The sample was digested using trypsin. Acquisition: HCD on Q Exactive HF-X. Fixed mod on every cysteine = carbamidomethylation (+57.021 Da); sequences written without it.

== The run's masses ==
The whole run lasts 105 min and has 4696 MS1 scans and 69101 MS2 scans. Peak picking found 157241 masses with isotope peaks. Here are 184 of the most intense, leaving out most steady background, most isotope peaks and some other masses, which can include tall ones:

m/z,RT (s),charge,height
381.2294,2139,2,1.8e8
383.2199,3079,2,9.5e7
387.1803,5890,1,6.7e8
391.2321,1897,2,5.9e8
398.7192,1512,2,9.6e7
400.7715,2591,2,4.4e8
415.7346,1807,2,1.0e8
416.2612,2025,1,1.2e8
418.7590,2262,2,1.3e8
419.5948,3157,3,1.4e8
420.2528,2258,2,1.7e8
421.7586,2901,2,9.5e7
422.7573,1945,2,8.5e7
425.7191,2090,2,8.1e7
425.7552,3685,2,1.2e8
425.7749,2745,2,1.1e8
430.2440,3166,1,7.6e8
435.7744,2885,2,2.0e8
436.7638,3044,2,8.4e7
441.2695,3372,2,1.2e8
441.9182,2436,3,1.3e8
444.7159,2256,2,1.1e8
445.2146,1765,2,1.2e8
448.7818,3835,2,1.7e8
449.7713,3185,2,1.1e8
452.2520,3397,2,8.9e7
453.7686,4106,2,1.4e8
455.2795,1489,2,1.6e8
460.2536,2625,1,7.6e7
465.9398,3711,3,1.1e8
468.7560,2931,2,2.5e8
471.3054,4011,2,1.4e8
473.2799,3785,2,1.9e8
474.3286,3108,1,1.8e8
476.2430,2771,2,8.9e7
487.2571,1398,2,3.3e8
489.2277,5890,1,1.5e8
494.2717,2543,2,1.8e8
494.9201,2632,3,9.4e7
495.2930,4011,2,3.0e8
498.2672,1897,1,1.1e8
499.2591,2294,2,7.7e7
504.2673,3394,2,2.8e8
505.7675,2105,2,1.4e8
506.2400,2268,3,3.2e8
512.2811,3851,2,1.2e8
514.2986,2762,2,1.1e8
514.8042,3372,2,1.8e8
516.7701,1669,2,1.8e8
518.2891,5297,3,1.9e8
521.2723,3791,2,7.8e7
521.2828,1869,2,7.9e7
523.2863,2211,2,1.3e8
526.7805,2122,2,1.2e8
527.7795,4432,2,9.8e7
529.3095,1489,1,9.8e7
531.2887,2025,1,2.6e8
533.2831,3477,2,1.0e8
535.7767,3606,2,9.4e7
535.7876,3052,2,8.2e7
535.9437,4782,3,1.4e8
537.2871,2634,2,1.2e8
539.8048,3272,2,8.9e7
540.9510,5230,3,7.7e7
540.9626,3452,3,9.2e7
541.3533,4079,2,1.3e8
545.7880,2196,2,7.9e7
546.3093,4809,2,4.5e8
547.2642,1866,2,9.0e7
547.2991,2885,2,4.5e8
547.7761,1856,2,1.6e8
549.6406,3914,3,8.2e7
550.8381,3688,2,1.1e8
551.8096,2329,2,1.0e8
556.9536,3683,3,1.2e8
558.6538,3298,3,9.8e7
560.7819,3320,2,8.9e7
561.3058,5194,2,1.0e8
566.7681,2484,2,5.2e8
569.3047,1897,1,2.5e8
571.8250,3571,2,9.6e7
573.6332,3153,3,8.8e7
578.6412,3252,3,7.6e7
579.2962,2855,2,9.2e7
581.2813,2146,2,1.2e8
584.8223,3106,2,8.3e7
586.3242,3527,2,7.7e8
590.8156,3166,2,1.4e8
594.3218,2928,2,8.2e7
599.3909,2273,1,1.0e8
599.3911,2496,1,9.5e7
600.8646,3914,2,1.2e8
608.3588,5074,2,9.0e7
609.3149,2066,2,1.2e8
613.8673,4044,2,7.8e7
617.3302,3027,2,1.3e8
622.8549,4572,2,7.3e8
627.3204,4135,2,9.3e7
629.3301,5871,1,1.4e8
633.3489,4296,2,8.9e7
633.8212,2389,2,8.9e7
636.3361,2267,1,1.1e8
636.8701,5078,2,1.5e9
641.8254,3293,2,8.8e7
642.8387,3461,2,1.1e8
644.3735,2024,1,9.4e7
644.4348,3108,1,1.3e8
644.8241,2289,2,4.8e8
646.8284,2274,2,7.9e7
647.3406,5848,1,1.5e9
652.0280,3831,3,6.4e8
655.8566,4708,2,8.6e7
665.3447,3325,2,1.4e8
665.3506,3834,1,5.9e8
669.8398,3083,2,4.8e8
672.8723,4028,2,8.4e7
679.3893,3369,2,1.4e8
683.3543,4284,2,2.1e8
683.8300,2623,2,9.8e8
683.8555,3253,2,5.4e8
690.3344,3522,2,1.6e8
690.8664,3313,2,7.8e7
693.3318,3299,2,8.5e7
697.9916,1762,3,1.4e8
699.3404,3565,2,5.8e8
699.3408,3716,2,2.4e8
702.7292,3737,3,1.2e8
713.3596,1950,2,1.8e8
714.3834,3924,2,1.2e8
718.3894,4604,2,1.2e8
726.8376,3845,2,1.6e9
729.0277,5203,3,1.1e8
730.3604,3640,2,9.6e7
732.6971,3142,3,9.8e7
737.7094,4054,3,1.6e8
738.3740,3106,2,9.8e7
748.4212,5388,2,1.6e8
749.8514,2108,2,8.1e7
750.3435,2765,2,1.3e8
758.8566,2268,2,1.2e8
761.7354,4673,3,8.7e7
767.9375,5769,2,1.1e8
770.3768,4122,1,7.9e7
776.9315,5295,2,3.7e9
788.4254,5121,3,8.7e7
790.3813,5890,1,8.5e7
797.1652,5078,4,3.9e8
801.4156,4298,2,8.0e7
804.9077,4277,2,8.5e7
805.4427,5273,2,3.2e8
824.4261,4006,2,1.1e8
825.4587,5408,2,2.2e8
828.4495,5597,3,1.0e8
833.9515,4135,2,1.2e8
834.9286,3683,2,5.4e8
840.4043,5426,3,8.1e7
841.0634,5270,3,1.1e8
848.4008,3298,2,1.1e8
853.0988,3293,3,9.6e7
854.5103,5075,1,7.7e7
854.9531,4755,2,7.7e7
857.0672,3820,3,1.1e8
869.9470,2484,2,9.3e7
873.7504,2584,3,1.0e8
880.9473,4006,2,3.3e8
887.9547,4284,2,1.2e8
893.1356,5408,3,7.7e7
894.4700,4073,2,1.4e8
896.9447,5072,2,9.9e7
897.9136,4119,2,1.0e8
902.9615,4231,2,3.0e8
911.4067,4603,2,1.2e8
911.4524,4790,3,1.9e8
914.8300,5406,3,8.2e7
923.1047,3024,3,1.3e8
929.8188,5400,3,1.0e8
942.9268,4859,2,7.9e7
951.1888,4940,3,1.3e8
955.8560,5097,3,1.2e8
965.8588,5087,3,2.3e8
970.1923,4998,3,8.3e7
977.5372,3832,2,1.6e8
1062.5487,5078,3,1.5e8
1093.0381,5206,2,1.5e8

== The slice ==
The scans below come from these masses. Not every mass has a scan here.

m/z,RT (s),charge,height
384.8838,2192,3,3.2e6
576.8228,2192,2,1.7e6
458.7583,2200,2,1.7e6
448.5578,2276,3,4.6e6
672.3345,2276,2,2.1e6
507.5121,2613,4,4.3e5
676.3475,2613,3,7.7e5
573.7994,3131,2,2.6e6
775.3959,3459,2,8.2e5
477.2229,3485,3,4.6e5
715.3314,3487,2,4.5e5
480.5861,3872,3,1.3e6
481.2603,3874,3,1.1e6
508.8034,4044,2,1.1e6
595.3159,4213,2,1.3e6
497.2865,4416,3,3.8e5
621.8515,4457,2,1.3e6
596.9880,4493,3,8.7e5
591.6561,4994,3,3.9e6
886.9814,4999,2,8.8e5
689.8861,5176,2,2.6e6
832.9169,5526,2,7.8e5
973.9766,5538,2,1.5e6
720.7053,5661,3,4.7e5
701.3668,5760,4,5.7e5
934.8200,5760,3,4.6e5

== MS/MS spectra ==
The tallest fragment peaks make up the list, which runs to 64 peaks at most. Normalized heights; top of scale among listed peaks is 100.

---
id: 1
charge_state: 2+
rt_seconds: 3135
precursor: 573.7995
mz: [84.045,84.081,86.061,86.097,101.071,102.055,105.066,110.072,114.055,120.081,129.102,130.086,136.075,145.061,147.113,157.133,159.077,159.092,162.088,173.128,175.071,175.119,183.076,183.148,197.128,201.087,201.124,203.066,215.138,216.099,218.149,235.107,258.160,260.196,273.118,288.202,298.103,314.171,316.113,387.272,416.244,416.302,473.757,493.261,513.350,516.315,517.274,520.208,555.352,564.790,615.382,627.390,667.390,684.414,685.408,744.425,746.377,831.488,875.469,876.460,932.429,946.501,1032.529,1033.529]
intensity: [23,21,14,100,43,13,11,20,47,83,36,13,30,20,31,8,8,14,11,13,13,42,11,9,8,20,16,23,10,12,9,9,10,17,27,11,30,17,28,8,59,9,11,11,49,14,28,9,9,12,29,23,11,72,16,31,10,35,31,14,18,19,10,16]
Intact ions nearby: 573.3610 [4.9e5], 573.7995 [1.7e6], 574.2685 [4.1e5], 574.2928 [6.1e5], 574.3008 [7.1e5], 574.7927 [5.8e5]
Labelled peaks: 84.081 -> imm. K-17, 86.061 -> a1, 86.097 -> imm. L/I, 114.055 -> b1, 120.081 -> imm. F, 129.102 -> y1-18, 130.086 -> y1-17, 147.113 -> y1, 175.071 -> int(SD-28), 183.076 -> b2-18, 201.087 -> b2, 203.066 -> int(SD), 298.103 -> b3-18, 316.113 -> b3, 416.244 -> y7^2, 416.302 -> y3, 473.757 -> y8^2, 513.350 -> y4, 517.274 -> y9^2, 520.208 -> b5, 564.790 -> prec-18^2, 627.390 -> y5, 667.390 -> y6-17, 684.414 -> y6, 831.488 -> y7, 946.501 -> y8, 1033.529 -> y9
Putative peptide: (+42.01)-ASDFGNPLRK
Match probability: 0.99
Another precursor seems to contribute: SGQMEVELVR, 2+, precursor 574.29. Ions: 145.061 -> b2, 175.119 -> y1, 273.118 -> b3, 387.272 -> y3, 516.315 -> y4, 615.382 -> y5, 744.425 -> y6, 875.469 -> y7

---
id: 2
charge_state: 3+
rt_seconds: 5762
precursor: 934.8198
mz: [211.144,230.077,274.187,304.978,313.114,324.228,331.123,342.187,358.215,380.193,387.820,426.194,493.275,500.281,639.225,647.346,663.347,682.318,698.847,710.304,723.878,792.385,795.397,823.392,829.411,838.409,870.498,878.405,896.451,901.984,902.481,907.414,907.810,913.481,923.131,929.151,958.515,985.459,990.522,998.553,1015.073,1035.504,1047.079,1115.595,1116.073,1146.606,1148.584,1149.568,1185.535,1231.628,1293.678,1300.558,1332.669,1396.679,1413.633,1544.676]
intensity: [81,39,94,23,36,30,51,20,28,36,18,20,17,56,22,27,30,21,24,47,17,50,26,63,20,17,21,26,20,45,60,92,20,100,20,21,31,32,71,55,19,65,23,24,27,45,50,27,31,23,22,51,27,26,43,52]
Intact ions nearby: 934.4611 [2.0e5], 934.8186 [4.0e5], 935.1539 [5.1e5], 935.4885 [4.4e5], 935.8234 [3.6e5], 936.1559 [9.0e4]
Labelled peaks: 211.144 -> int(LP), 230.077 -> b2, 274.187 -> y2, 313.114 -> b3-18, 324.228 -> int(LLP), 331.123 -> b3, 380.193 -> int(IEH), 426.194 -> b4-18, 493.275 -> int(IEHL), 500.281 -> y4, 647.346 -> b11^2, 663.347 -> y5, 698.847 -> y11^2, 710.304 -> b6, 792.385 -> y6, 795.397 -> a7, 823.392 -> b7, 907.414 -> y7, 913.481 -> prec-64^3, 929.151 -> prec-17^3, 990.522 -> y16^2, 1015.073 -> y17-64^2, 1035.504 -> y8, 1047.079 -> y17^2, 1115.595 -> y18^2, 1146.606 -> b10, 1148.584 -> y9, 1231.628 -> y10-64, 1293.678 -> b11, 1332.669 -> y11-64, 1396.679 -> y11
Putative peptide: DNTIEHLLPLFLTM(+15.99)LKDEYPEVR
Match probability: 0.99

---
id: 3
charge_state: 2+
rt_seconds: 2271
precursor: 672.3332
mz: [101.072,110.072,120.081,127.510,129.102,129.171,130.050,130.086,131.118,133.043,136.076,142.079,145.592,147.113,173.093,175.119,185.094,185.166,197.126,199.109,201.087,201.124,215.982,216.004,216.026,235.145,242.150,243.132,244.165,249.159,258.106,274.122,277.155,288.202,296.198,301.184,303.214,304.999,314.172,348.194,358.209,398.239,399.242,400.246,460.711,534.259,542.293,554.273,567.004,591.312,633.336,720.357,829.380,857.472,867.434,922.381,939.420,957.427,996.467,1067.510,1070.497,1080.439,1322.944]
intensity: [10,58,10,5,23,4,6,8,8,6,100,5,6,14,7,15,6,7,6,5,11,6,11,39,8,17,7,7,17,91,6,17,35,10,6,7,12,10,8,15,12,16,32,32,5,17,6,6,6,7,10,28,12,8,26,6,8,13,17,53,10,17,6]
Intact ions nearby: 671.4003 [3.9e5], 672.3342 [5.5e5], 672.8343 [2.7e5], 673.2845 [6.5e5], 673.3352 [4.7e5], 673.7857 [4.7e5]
Labelled peaks: 120.081 -> imm. F, 129.102 -> y1-18, 130.086 -> y1-17, 136.076 -> imm. Y, 147.113 -> y1, 173.093 -> int(AE-28), 201.087 -> int(AE), 249.159 -> a2, 277.155 -> b2, 303.214 -> y2, 314.172 -> int(IAE), 348.194 -> b3, 534.259 -> y10^2, 633.336 -> y6, 720.357 -> y7, 867.434 -> y8, 996.467 -> y9, 1067.510 -> y10
Putative peptide: YIAEFSSGADRK
Match probability: 0.99

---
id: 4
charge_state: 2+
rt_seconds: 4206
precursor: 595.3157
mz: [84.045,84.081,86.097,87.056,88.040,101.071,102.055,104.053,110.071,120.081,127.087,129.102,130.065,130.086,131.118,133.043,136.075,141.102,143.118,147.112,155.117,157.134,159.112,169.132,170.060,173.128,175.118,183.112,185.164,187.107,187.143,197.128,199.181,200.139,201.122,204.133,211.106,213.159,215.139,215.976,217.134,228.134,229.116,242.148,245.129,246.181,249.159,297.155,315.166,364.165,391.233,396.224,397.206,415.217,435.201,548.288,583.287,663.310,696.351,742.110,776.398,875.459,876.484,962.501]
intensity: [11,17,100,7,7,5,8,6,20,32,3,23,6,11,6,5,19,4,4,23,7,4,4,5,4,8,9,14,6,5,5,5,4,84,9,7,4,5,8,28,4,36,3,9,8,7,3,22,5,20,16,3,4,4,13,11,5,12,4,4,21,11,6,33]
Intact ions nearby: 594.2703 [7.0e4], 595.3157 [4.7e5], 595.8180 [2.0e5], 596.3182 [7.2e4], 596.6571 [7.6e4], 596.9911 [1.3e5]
Labelled peaks: 84.081 -> imm. K-17, 86.097 -> imm. L/I, 87.056 -> a1, 88.040 -> imm. D, 129.102 -> y1-18, 130.086 -> y1-17, 133.043 -> imm. C(cam), 147.112 -> y1, 173.128 -> int(LS-28), 183.112 -> int(LS-18), 185.164 -> int(VL-28), 187.107 -> y2-17, 200.139 -> a2, 201.122 -> int(LS), 204.133 -> y2, 211.106 -> b2-17, 213.159 -> int(VL), 228.134 -> b2, 229.116 -> int(LD), 297.155 -> b3-18, 315.166 -> b3, 364.165 -> y3, 396.224 -> b4-18, 397.206 -> b4-17, 415.217 -> int(SVLD), 435.201 -> y4, 548.288 -> y5, 663.310 -> y6, 776.398 -> y7, 875.459 -> y8, 962.501 -> y9
Putative peptide: NLSVLDLACGK
Match probability: 0.99

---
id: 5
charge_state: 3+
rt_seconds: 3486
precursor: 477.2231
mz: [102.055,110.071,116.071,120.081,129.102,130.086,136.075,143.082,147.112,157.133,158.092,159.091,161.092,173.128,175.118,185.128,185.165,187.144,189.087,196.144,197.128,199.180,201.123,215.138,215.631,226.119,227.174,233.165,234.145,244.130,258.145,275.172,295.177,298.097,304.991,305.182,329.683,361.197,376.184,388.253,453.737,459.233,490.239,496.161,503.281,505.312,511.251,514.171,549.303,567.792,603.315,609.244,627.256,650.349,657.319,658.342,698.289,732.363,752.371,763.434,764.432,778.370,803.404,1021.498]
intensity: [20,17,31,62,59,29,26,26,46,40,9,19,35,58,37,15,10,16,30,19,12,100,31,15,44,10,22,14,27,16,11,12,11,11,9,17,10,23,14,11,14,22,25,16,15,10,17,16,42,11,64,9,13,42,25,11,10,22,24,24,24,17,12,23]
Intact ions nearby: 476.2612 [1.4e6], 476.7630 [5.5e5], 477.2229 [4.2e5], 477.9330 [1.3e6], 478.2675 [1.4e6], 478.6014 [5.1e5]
Labelled peaks: 102.055 -> imm. E, 110.071 -> imm. H, 158.092 -> y1-17, 159.091 -> imm. W, 175.118 -> y1, 298.097 -> b2, 361.197 -> y2, 490.239 -> y3, 496.161 -> b4-18, 514.171 -> b4, 603.315 -> y4, 609.244 -> b5-18, 627.256 -> b5, 698.289 -> b6, 732.363 -> y5, 803.404 -> y6
Putative peptide: HCESLAELEWR
Match probability: 0.99

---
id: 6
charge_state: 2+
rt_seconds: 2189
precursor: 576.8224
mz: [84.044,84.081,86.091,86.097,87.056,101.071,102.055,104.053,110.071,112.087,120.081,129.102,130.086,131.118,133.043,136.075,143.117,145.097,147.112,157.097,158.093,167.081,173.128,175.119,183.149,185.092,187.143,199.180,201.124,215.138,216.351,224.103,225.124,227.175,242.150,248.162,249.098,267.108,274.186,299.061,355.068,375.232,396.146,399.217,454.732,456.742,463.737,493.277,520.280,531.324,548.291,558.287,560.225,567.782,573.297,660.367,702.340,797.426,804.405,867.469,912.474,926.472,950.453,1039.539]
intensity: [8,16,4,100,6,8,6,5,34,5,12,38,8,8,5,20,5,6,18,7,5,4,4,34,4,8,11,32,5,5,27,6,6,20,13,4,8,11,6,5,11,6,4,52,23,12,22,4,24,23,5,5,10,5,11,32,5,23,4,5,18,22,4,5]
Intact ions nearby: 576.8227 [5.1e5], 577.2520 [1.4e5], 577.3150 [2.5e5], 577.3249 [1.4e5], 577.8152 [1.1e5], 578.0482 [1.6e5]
Labelled peaks: 84.044 -> imm. E-18, 86.097 -> imm. L/I, 102.055 -> imm. E, 110.071 -> imm. H, 112.087 -> imm. R-17, 129.102 -> int(GV-28), 157.097 -> int(GV), 158.093 -> y1-17, 173.128 -> int(VT-28), 175.119 -> y1, 199.180 -> a2, 201.124 -> int(VT), 227.175 -> b2, 249.098 -> int(EH-18), 267.108 -> int(EH), 274.186 -> y2, 375.232 -> y3, 399.217 -> y7^2, 454.732 -> y8-18^2, 463.737 -> y8^2, 493.277 -> b4, 520.280 -> y9^2, 531.324 -> y5, 660.367 -> y6, 797.426 -> y7, 926.472 -> y8
Putative peptide: ILEHEGVTVR
Match probability: 0.99

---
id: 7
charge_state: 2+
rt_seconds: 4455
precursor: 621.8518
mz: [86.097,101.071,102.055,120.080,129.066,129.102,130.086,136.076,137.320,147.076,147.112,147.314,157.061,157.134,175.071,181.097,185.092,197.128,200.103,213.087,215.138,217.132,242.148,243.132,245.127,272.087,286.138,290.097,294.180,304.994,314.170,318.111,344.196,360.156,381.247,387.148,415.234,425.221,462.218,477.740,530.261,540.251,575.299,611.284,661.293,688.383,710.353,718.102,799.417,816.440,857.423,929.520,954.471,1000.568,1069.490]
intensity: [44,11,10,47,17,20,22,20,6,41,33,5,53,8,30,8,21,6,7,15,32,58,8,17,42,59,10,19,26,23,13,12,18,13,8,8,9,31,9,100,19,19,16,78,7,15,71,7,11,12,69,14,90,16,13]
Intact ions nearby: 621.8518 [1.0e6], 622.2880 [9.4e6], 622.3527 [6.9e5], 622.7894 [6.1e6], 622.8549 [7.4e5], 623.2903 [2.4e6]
Labelled peaks: 86.097 -> imm. L/I, 101.071 -> imm. Q, 102.055 -> a1, 129.102 -> y1-18, 130.086 -> y1-17, 147.112 -> y1, 215.138 -> a2, 243.132 -> b2, 314.170 -> b3, 462.218 -> y4, 575.299 -> y5, 688.383 -> y6, 799.417 -> y7-17, 816.440 -> y7, 929.520 -> y8, 1000.568 -> y9
Putative peptide: ELAIQILDEAK
Match probability: 0.98
Another precursor seems to contribute: SSDPFVADMFK, 2+, precursor 622.29. Ions: 175.071 -> b2, 290.097 -> b3, 294.180 -> y2, 387.148 -> b4, 425.221 -> y3, 611.284 -> y5, 710.353 -> y6, 954.471 -> y8, 1069.490 -> y9

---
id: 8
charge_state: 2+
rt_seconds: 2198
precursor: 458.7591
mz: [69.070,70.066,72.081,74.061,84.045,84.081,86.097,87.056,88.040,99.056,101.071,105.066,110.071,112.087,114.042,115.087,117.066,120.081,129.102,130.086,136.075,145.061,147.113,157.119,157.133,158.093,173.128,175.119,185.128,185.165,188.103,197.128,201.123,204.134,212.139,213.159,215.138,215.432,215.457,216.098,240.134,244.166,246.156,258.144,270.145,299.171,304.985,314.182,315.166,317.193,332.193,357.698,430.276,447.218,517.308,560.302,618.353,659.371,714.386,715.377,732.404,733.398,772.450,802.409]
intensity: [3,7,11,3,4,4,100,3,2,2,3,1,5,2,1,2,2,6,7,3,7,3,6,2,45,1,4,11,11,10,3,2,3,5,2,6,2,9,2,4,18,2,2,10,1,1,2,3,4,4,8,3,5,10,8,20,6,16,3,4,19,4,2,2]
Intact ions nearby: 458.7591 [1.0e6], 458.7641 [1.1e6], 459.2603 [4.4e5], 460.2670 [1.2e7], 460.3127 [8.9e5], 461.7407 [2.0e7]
Labelled peaks: 72.081 -> imm. V, 84.045 -> imm. Q-17, 84.081 -> imm. K-17, 86.097 -> imm. L/I, 88.040 -> imm. D, 101.071 -> imm. Q, 117.066 -> a2, 129.102 -> y1-18, 130.086 -> y1-17, 145.061 -> b2, 147.113 -> y1, 173.128 -> int(SI-28), 185.165 -> int(IV-28), 201.123 -> int(SI), 204.134 -> y2, 213.159 -> int(IV), 240.134 -> b3-18, 258.144 -> b3, 314.182 -> y3-18, 315.166 -> y3-17, 332.193 -> y3, 447.218 -> y4, 560.302 -> y5, 659.371 -> y6, 772.450 -> y7
Putative peptide: GSIVLDQGK
Match probability: 0.99

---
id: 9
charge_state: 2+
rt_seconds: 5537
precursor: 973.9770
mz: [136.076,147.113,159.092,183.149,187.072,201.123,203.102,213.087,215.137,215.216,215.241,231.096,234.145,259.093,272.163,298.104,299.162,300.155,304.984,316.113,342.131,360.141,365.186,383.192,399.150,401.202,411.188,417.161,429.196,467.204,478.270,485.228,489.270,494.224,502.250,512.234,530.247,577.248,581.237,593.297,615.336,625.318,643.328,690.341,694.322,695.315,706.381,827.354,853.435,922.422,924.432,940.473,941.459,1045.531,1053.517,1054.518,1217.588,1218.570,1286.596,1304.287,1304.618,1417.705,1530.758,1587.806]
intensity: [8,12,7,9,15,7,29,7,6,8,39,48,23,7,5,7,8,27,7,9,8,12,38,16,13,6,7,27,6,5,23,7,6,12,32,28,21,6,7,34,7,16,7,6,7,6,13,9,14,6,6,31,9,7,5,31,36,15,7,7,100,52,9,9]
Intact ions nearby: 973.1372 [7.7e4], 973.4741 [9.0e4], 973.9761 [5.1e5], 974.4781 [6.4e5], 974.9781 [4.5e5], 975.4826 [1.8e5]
Labelled peaks: 136.076 -> imm. Y, 147.113 -> y1, 187.072 -> int(EG), 201.123 -> int(LS), 203.102 -> a2, 213.087 -> b2-18, 231.096 -> b2, 234.145 -> y2, 259.093 -> int(EE), 298.104 -> int(EEG-18), 300.155 -> int(EGL), 316.113 -> int(EEG), 342.131 -> b3-18, 360.141 -> b3, 365.186 -> y3, 399.150 -> b4-18, 417.161 -> b4, 429.196 -> int(EEGL), 478.270 -> y4, 489.270 -> int(FIDI), 502.250 -> a5, 512.234 -> b5-18, 530.247 -> b5, 593.297 -> y5, 615.336 -> a6, 625.318 -> b6-18, 643.328 -> b6, 706.381 -> y6, 940.473 -> y8, 1054.518 -> y9, 1217.588 -> y10, 1286.596 -> y11-18, 1304.618 -> y11, 1417.705 -> y12, 1587.806 -> y14
Putative peptide: TEEGLLSYNSFIDIMSK
Match probability: 0.99

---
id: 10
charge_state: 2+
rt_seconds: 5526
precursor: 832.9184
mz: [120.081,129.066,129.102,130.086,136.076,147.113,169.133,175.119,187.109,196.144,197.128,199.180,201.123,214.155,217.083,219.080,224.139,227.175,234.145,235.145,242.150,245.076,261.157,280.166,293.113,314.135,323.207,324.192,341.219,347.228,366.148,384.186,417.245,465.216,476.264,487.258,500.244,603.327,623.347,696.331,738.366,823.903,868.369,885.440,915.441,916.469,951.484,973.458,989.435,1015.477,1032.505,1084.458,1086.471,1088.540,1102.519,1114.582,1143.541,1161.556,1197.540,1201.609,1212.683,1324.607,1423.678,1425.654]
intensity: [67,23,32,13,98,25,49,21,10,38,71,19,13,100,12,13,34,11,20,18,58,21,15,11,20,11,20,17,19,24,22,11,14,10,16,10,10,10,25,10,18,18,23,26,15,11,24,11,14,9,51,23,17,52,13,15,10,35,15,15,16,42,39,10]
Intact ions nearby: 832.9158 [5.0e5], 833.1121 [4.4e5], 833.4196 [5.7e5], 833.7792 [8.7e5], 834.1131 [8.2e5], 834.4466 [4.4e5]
Labelled peaks: -
Putative peptide: unassigned

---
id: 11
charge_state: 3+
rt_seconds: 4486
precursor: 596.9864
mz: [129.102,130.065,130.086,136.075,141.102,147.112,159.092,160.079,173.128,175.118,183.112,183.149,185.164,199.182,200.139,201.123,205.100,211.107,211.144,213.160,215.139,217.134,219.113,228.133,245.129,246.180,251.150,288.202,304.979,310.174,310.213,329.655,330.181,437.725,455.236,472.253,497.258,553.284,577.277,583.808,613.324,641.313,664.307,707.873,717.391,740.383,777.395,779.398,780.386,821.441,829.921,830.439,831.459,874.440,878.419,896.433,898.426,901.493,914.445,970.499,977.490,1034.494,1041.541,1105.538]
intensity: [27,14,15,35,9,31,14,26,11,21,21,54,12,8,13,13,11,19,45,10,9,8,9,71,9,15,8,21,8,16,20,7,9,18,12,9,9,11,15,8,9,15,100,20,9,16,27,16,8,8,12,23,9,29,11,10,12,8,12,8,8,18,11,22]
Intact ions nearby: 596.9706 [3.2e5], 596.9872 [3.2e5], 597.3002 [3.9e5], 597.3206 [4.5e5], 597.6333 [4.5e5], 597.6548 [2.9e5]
Labelled peaks: 129.102 -> y1-18, 130.086 -> y1-17, 136.075 -> imm. Y, 147.112 -> y1, 200.139 -> a2, 211.107 -> b2-17, 228.133 -> b2, 310.174 -> y2, 310.213 -> int(PLV), 455.236 -> b4-17, 472.253 -> b4, 553.284 -> y11^2, 707.873 -> y14^2, 740.383 -> b15^2, 829.921 -> y16-17^2, 830.439 -> y8, 970.499 -> y10-64, 977.490 -> y9, 1034.494 -> y10, 1041.541 -> y11-64, 1105.538 -> y11
Putative peptide: LNFPLVAGM(+15.99)GGGVHIYK
Match probability: 0.99

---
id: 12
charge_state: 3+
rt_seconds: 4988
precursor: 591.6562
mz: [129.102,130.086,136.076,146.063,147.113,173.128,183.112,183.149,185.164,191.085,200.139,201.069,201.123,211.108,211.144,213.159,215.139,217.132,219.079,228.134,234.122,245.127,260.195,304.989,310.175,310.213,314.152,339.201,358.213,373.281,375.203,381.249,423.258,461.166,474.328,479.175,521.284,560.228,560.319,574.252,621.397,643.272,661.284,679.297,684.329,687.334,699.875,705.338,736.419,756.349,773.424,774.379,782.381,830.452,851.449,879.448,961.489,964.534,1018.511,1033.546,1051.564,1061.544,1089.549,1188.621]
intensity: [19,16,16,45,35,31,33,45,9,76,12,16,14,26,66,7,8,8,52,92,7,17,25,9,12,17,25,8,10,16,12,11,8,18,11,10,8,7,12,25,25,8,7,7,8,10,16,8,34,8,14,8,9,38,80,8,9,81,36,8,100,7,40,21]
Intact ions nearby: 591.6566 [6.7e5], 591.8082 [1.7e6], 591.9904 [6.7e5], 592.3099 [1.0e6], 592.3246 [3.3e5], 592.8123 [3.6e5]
Against scan 11, the neutral mass is about 15.99 Da lighter. Shared peaks include scan 11's b2, y1, y2 and y8. Shifted by that mass, divided by the ion's charge: that scan's y9 to 961.489, y10 to 1018.511, y11 to 1089.549, y14^2 to 699.875.
Labelled peaks: 129.102 -> y1-18, 130.086 -> y1-17, 136.076 -> imm. Y, 147.113 -> y1, 200.139 -> a2, 211.108 -> b2-17, 228.134 -> b2, 310.175 -> y2, 310.213 -> int(PLV), 358.213 -> int(FPL), 375.203 -> b3, 381.249 -> int(PLVA), 423.258 -> y3, 560.319 -> y4, 699.875 -> y14^2, 773.424 -> y7, 830.452 -> y8, 961.489 -> y9, 1018.511 -> y10, 1089.549 -> y11, 1188.621 -> y12
Putative peptide: LNFPLVAGMGGGVHIYK
Match probability: 0.99

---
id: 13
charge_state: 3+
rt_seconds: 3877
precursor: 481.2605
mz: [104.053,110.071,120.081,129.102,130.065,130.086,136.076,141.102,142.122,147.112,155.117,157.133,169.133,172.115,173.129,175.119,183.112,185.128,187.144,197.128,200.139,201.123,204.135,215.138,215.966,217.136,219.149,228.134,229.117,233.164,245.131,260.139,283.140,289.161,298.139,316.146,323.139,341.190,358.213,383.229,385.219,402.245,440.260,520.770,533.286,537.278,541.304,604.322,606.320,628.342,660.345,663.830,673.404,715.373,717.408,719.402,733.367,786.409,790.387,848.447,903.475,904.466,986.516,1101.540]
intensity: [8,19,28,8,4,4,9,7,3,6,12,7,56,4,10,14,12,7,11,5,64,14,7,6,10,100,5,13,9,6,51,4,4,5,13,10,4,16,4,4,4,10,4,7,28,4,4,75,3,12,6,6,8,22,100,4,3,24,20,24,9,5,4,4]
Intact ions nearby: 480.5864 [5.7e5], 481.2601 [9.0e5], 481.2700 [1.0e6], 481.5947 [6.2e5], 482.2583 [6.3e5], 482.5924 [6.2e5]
Labelled peaks: 110.071 -> imm. H, 120.081 -> imm. F, 136.076 -> imm. Y, 175.119 -> y1, 187.144 -> a2, 197.128 -> b2-18, 215.138 -> b2, 260.139 -> b5-18^2, 520.770 -> y8^2, 537.278 -> b5, 663.830 -> y11^2, 733.367 -> y5, 790.387 -> y6, 903.475 -> y7, 1101.540 -> b10-17
Putative peptide: ITANHLGYFTFR with an M+2 precursor
Match probability: 0.80

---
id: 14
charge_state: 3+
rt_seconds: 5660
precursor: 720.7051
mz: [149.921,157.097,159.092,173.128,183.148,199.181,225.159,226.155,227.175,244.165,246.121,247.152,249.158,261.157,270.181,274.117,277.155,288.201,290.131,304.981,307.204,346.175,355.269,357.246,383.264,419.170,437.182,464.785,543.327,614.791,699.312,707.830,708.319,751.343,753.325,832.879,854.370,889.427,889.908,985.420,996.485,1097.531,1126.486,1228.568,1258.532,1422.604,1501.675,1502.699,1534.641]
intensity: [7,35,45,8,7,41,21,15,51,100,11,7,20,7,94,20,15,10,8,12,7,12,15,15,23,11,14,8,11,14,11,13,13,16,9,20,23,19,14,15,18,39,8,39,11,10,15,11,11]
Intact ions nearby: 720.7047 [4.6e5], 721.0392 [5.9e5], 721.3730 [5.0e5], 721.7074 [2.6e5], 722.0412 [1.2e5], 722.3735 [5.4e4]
Labelled peaks: 157.097 -> b2, 159.092 -> imm. W, 199.181 -> int(LL-28), 226.155 -> y2-18, 227.175 -> int(LL), 244.165 -> y2, 246.121 -> int(SW-28), 249.158 -> int(LY-28), 270.181 -> b3, 274.117 -> int(SW), 277.155 -> int(LY), 355.269 -> a4, 357.246 -> y3, 383.264 -> b4, 419.170 -> int(WMT), 437.182 -> int(YSW), 543.327 -> y4, 614.791 -> y10^2, 699.312 -> y11-17^2, 707.830 -> y11^2, 751.343 -> y12^2, 832.879 -> y13^2, 889.427 -> y14^2, 996.485 -> y8, 1097.531 -> y9, 1228.568 -> y10, 1501.675 -> y12
Putative peptide: GVLLLYSWMTDSNHWLPK
Match probability: 0.99

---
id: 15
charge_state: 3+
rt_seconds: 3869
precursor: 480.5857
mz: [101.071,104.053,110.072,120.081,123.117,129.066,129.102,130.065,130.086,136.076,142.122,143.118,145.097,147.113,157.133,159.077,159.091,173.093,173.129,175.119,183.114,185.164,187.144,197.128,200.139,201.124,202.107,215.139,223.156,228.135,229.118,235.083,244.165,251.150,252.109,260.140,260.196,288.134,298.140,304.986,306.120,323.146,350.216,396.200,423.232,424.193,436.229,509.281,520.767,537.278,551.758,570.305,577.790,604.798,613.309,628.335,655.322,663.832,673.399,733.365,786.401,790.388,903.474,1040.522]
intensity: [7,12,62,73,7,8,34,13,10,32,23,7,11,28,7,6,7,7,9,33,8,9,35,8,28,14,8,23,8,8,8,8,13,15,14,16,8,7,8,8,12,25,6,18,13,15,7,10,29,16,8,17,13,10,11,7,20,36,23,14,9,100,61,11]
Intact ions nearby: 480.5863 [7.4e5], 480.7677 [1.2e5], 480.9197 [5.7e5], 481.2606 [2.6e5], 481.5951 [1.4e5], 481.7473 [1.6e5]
Labelled peaks: 110.072 -> imm. H, 120.081 -> imm. F, 136.076 -> imm. Y, 145.097 -> int(TA-28), 173.093 -> int(TA), 175.119 -> y1, 187.144 -> a2, 197.128 -> b2-18, 215.139 -> b2, 223.156 -> int(HL-28), 251.150 -> int(HL), 252.109 -> int(NH), 260.140 -> b5-18^2, 323.146 -> int(ANH), 423.232 -> y3, 424.193 -> int(TANH), 436.229 -> int(ANHL), 509.281 -> a5, 520.767 -> y8^2, 537.278 -> b5, 570.305 -> y4, 577.790 -> y9^2, 604.798 -> y10-17^2, 613.309 -> y10^2, 655.322 -> y11-17^2, 663.832 -> y11^2, 733.365 -> y5, 790.388 -> y6, 903.474 -> y7, 1040.522 -> y8
Putative peptide: ITANHLGYFTFR
Match probability: 0.99

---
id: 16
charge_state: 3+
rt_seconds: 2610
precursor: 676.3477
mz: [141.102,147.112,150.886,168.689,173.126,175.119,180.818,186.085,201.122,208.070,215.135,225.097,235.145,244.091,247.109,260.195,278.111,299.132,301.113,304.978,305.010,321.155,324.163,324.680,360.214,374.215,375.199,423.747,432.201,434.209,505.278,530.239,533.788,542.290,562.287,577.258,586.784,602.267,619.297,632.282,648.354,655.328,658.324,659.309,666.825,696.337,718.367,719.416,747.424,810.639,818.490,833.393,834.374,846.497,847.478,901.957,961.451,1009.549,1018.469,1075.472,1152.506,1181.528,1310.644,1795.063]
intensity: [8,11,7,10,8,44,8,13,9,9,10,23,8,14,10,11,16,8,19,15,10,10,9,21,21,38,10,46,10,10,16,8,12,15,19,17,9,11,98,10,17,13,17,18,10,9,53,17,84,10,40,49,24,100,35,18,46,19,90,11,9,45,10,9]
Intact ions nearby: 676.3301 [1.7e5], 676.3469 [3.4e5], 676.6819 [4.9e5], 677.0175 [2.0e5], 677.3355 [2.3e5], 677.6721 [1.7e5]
Labelled peaks: 175.119 -> y1, 186.085 -> int(GQ), 225.097 -> b2, 244.091 -> int(GAD), 278.111 -> int(YGG), 301.113 -> int(GGAD), 324.163 -> b3, 324.680 -> b6^2, 374.215 -> b7^2, 423.747 -> b8^2, 434.209 -> y3, 505.278 -> b9^2, 533.788 -> b10^2, 562.287 -> y4, 602.267 -> y5-17, 619.297 -> y5, 632.282 -> y12-17^2, 648.354 -> b6, 655.328 -> b13^2, 718.367 -> y6, 747.424 -> b7, 818.490 -> a8, 833.393 -> y7, 846.497 -> b8, 901.957 -> y17^2, 961.451 -> y9, 1009.549 -> b9, 1018.469 -> y10, 1181.528 -> y11
Putative peptide: SHVRPAVVYGGADVGQQMR
Match probability: 0.99

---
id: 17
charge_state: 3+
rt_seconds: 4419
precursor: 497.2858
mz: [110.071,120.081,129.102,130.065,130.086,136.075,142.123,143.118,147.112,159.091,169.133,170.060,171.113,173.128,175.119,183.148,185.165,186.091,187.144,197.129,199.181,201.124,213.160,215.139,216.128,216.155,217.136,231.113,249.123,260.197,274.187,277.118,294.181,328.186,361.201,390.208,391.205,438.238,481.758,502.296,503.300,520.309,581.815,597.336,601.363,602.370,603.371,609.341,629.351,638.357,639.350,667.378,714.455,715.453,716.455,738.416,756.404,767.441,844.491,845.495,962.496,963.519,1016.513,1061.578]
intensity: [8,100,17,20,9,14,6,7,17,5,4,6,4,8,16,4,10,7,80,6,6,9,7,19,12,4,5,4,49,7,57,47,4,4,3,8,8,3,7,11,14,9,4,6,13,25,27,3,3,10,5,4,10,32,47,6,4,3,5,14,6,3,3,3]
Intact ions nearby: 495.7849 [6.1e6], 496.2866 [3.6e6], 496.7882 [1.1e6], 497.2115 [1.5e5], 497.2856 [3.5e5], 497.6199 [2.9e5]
Labelled peaks: 110.071 -> imm. H, 120.081 -> imm. F, 129.102 -> y1-18, 130.086 -> y1-17, 136.075 -> imm. Y, 147.112 -> y1, 187.144 -> a2, 197.129 -> b2-18, 215.139 -> b2, 260.197 -> y2, 361.201 -> y6-17^2, 438.238 -> y7^2, 481.758 -> y8^2, 520.309 -> y4, 581.815 -> y10^2, 629.351 -> y11-18^2, 638.357 -> y11^2, 667.378 -> y5, 738.416 -> y6, 962.496 -> y8, 1061.578 -> y9
Putative peptide: TILTVSHAFPYLK
Match probability: 0.99

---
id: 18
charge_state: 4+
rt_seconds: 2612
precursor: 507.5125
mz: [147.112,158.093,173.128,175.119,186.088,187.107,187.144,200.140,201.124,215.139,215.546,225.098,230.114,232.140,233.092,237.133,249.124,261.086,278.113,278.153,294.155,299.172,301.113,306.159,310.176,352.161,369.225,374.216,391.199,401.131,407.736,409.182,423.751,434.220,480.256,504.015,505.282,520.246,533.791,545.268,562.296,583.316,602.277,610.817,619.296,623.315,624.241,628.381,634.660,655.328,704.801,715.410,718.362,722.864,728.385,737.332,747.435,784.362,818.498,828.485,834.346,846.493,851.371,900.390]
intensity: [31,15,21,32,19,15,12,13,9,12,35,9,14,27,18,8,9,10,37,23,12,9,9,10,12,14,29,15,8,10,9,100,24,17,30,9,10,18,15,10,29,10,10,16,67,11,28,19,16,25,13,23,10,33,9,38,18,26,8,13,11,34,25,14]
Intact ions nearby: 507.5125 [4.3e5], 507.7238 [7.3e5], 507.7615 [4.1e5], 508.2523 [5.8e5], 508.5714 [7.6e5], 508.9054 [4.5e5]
The same neutral mass as scan 16, at another charge and at about the same time. Shared peaks include scan 16's b8^2, b9^2, b10^2, b13^2, y1, y3, y5 and y6.
Labelled peaks: 158.093 -> y1-17, 175.119 -> y1, 186.088 -> int(GGA), 225.098 -> b2, 278.113 -> int(YGG), 301.113 -> int(GGAD), 306.159 -> y2, 374.216 -> b7^2, 423.751 -> b8^2, 434.220 -> y3, 505.282 -> b9^2, 533.791 -> b10^2, 562.296 -> b11^2, 602.277 -> y5-17, 619.296 -> y5, 655.328 -> b13^2, 718.362 -> y6, 818.498 -> a8, 828.485 -> b8-18, 846.493 -> b8
Putative peptide: SHVRPAVVYGGADVGQQMR
Match probability: 0.99

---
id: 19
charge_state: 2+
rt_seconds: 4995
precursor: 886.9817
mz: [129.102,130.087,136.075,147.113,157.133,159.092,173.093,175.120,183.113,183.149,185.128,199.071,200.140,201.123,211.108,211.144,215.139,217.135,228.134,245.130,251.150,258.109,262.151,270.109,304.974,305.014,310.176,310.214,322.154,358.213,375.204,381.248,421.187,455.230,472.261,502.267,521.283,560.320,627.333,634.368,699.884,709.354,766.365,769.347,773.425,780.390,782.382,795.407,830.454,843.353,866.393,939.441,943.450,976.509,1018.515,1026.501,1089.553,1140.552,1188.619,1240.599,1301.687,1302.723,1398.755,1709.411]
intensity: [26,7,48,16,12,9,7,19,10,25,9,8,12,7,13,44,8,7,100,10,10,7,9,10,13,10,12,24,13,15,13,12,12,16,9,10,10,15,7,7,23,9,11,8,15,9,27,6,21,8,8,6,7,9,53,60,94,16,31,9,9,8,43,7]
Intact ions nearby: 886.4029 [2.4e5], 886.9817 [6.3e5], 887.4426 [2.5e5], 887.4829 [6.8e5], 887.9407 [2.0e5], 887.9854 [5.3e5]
Same neutral mass as scan 12, at another charge and at about the same time. Recurring here: that scan's y2, y4, y7, y8, y10, y11, y12 and y14^2.
Labelled peaks: 129.102 -> y1-18, 130.087 -> y1-17, 136.075 -> imm. Y, 147.113 -> y1, 183.149 -> int(PL-28), 200.140 -> a2, 211.108 -> b2-17, 211.144 -> int(PL), 217.135 -> int(FP-28), 228.134 -> b2, 245.130 -> int(FP), 251.150 -> int(HI), 310.176 -> y2, 310.214 -> int(PLV), 358.213 -> int(FPL), 375.204 -> b3, 381.248 -> int(PLVA), 455.230 -> b4-17, 472.261 -> b4, 560.320 -> y4, 699.884 -> y14^2, 773.425 -> y7, 830.454 -> y8, 1018.515 -> y10, 1089.553 -> y11, 1188.619 -> y12, 1398.755 -> y14
Putative peptide: LNFPLVAGMGGGVHIYK
Match probability: 0.99

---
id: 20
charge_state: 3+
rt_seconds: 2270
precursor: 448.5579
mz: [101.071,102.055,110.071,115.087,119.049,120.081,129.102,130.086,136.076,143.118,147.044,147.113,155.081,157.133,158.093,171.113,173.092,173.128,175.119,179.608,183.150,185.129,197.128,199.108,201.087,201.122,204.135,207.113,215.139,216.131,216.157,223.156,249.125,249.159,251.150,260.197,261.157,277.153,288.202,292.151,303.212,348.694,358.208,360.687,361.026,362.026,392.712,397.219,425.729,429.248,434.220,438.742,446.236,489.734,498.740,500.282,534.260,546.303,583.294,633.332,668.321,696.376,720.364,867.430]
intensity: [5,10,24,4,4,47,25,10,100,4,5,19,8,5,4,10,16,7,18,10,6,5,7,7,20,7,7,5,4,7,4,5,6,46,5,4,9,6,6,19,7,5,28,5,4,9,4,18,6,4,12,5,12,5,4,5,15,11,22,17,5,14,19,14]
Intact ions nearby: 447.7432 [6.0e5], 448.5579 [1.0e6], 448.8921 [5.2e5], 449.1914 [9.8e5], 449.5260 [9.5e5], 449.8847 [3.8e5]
The same neutral mass as scan 3, in a different charge state and at about the same time. Shared peaks include scan 3's b2, y1, y2, y6, y7, y8 and y10^2.
Labelled peaks: 102.055 -> imm. E, 120.081 -> imm. F, 129.102 -> y1-18, 130.086 -> y1-17, 136.076 -> imm. Y, 147.113 -> y1, 157.133 -> int(IA-28), 173.092 -> int(AE-28), 185.129 -> int(IA), 201.087 -> int(AE), 249.159 -> a2, 277.153 -> b2, 303.212 -> y2, 360.687 -> y7^2, 434.220 -> y8^2, 489.734 -> y9-18^2, 498.740 -> y9^2, 534.260 -> y10^2, 546.303 -> y5, 633.332 -> y6, 720.364 -> y7, 867.430 -> y8
Putative peptide: YIAEFSSGADRK
Match probability: 0.99

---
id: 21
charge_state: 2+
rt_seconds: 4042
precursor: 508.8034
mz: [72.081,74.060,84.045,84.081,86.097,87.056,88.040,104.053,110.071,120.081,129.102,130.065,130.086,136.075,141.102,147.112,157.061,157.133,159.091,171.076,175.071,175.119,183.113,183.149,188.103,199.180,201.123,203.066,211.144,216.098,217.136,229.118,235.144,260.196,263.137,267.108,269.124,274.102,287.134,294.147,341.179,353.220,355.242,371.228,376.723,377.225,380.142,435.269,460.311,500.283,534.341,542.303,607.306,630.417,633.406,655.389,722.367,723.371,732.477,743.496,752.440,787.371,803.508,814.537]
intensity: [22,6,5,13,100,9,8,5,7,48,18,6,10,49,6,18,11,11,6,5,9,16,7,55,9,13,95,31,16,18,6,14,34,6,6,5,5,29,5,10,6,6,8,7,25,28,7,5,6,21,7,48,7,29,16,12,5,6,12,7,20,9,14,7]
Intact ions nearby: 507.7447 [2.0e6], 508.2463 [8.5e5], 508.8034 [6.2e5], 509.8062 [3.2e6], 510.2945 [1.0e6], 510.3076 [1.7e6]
Labelled peaks: 84.081 -> imm. K-17, 86.097 -> imm. L/I, 88.040 -> imm. D, 129.102 -> y1-18, 130.086 -> y1-17, 147.112 -> y1, 175.071 -> a2, 203.066 -> b2, 260.196 -> y2, 274.102 -> b3, 371.228 -> int(IGIS), 460.311 -> y4, 500.283 -> prec-17^2, 630.417 -> y6, 743.496 -> y7, 814.537 -> y8
Putative peptide: SDAIGISLIK
Match probability: 0.99

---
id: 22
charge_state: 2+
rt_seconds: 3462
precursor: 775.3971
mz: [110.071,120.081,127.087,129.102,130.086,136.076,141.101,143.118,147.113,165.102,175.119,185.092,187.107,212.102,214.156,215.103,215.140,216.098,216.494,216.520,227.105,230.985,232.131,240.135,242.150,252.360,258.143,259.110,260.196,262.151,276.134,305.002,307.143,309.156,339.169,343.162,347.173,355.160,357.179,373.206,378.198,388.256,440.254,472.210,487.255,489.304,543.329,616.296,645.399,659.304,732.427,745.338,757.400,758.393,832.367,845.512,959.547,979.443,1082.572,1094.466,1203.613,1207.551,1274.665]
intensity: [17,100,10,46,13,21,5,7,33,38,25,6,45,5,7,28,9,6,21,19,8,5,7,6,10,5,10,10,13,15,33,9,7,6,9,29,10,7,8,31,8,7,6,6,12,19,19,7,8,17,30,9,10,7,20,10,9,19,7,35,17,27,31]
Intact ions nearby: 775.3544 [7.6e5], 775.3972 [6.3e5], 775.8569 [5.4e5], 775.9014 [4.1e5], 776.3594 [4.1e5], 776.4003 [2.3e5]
Labelled peaks: 120.081 -> imm. F, 129.102 -> y1-18, 130.086 -> y1-17, 147.113 -> y1, 240.135 -> int(ISG-18), 258.143 -> int(ISG), 259.110 -> b2-17, 260.196 -> y2, 276.134 -> b2, 339.169 -> int(ENI-18), 347.173 -> b3, 357.179 -> int(ENI), 388.256 -> y3, 489.304 -> y4, 645.399 -> y6, 732.427 -> y7, 845.512 -> y8, 959.547 -> y9, 1203.613 -> y11, 1274.665 -> y12
Putative peptide: FQADENISGVTQLK
Match probability: 0.99

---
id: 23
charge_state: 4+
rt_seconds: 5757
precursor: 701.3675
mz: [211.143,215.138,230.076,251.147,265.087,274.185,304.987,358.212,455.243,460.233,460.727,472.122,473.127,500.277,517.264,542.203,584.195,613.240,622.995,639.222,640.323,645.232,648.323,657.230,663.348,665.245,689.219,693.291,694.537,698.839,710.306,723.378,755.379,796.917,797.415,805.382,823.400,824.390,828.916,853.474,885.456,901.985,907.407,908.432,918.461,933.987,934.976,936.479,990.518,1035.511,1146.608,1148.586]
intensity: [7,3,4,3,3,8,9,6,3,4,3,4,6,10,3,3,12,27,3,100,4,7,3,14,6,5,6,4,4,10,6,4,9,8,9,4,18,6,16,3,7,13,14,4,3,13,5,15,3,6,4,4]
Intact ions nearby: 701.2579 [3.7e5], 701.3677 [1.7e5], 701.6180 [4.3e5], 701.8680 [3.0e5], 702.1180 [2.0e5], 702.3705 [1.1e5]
Same neutral mass as scan 2, at another charge and at about the same time. The peaks in common include that scan's y2, y4, y5, y7, y8, y9, y11^2 and y16^2.
Labelled peaks: 230.076 -> b2, 274.185 -> y2, 358.212 -> int(PLF), 460.233 -> b8-17^2, 500.277 -> y4, 517.264 -> b9^2, 622.995 -> y15^3, 648.323 -> y10^2, 663.348 -> y5, 693.291 -> b6-17, 698.839 -> y11^2, 710.306 -> b6, 723.378 -> y12-64^2, 755.379 -> y12^2, 796.917 -> y13-64^2, 797.415 -> y13-64^2 13C, 805.382 -> b7-18, 823.400 -> b7, 828.916 -> y13^2, 885.456 -> y14^2, 901.985 -> y15-64^2, 907.407 -> y7, 918.461 -> b8-18, 933.987 -> y15^2, 936.479 -> b8, 990.518 -> y16^2, 1035.511 -> y8, 1146.608 -> b10, 1148.586 -> y9
Putative peptide: DNTIEHLLPLFLTM(+15.99)LKDEYPEVR
Match probability: 0.99

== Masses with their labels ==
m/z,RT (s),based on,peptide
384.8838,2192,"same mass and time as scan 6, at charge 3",ILEHEGVTVR
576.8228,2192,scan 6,ILEHEGVTVR
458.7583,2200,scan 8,GSIVLDQGK
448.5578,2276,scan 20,YIAEFSSGADRK
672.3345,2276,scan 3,YIAEFSSGADRK
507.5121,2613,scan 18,SHVRPAVVYGGADVGQQMR
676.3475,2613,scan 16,SHVRPAVVYGGADVGQQMR
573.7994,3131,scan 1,(+42.01)-ASDFGNPLRK
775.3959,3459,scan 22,FQADENISGVTQLK
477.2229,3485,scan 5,HCESLAELEWR
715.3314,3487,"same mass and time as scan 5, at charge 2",HCESLAELEWR
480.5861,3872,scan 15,ITANHLGYFTFR
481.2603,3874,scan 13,ITANHLGYFTFR with an M+2 precursor (uncertain)
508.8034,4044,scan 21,SDAIGISLIK
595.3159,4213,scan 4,NLSVLDLACGK
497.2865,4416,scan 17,TILTVSHAFPYLK
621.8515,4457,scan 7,ELAIQILDEAK
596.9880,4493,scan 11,LNFPLVAGM(+15.99)GGGVHIYK
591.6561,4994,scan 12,LNFPLVAGMGGGVHIYK
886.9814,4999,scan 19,LNFPLVAGMGGGVHIYK
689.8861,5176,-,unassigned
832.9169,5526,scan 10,unassigned
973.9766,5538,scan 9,TEEGLLSYNSFIDIMSK
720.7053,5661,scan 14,GVLLLYSWMTDSNHWLPK
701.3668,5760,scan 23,DNTIEHLLPLFLTM(+15.99)LKDEYPEVR
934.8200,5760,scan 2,DNTIEHLLPLFLTM(+15.99)LKDEYPEVR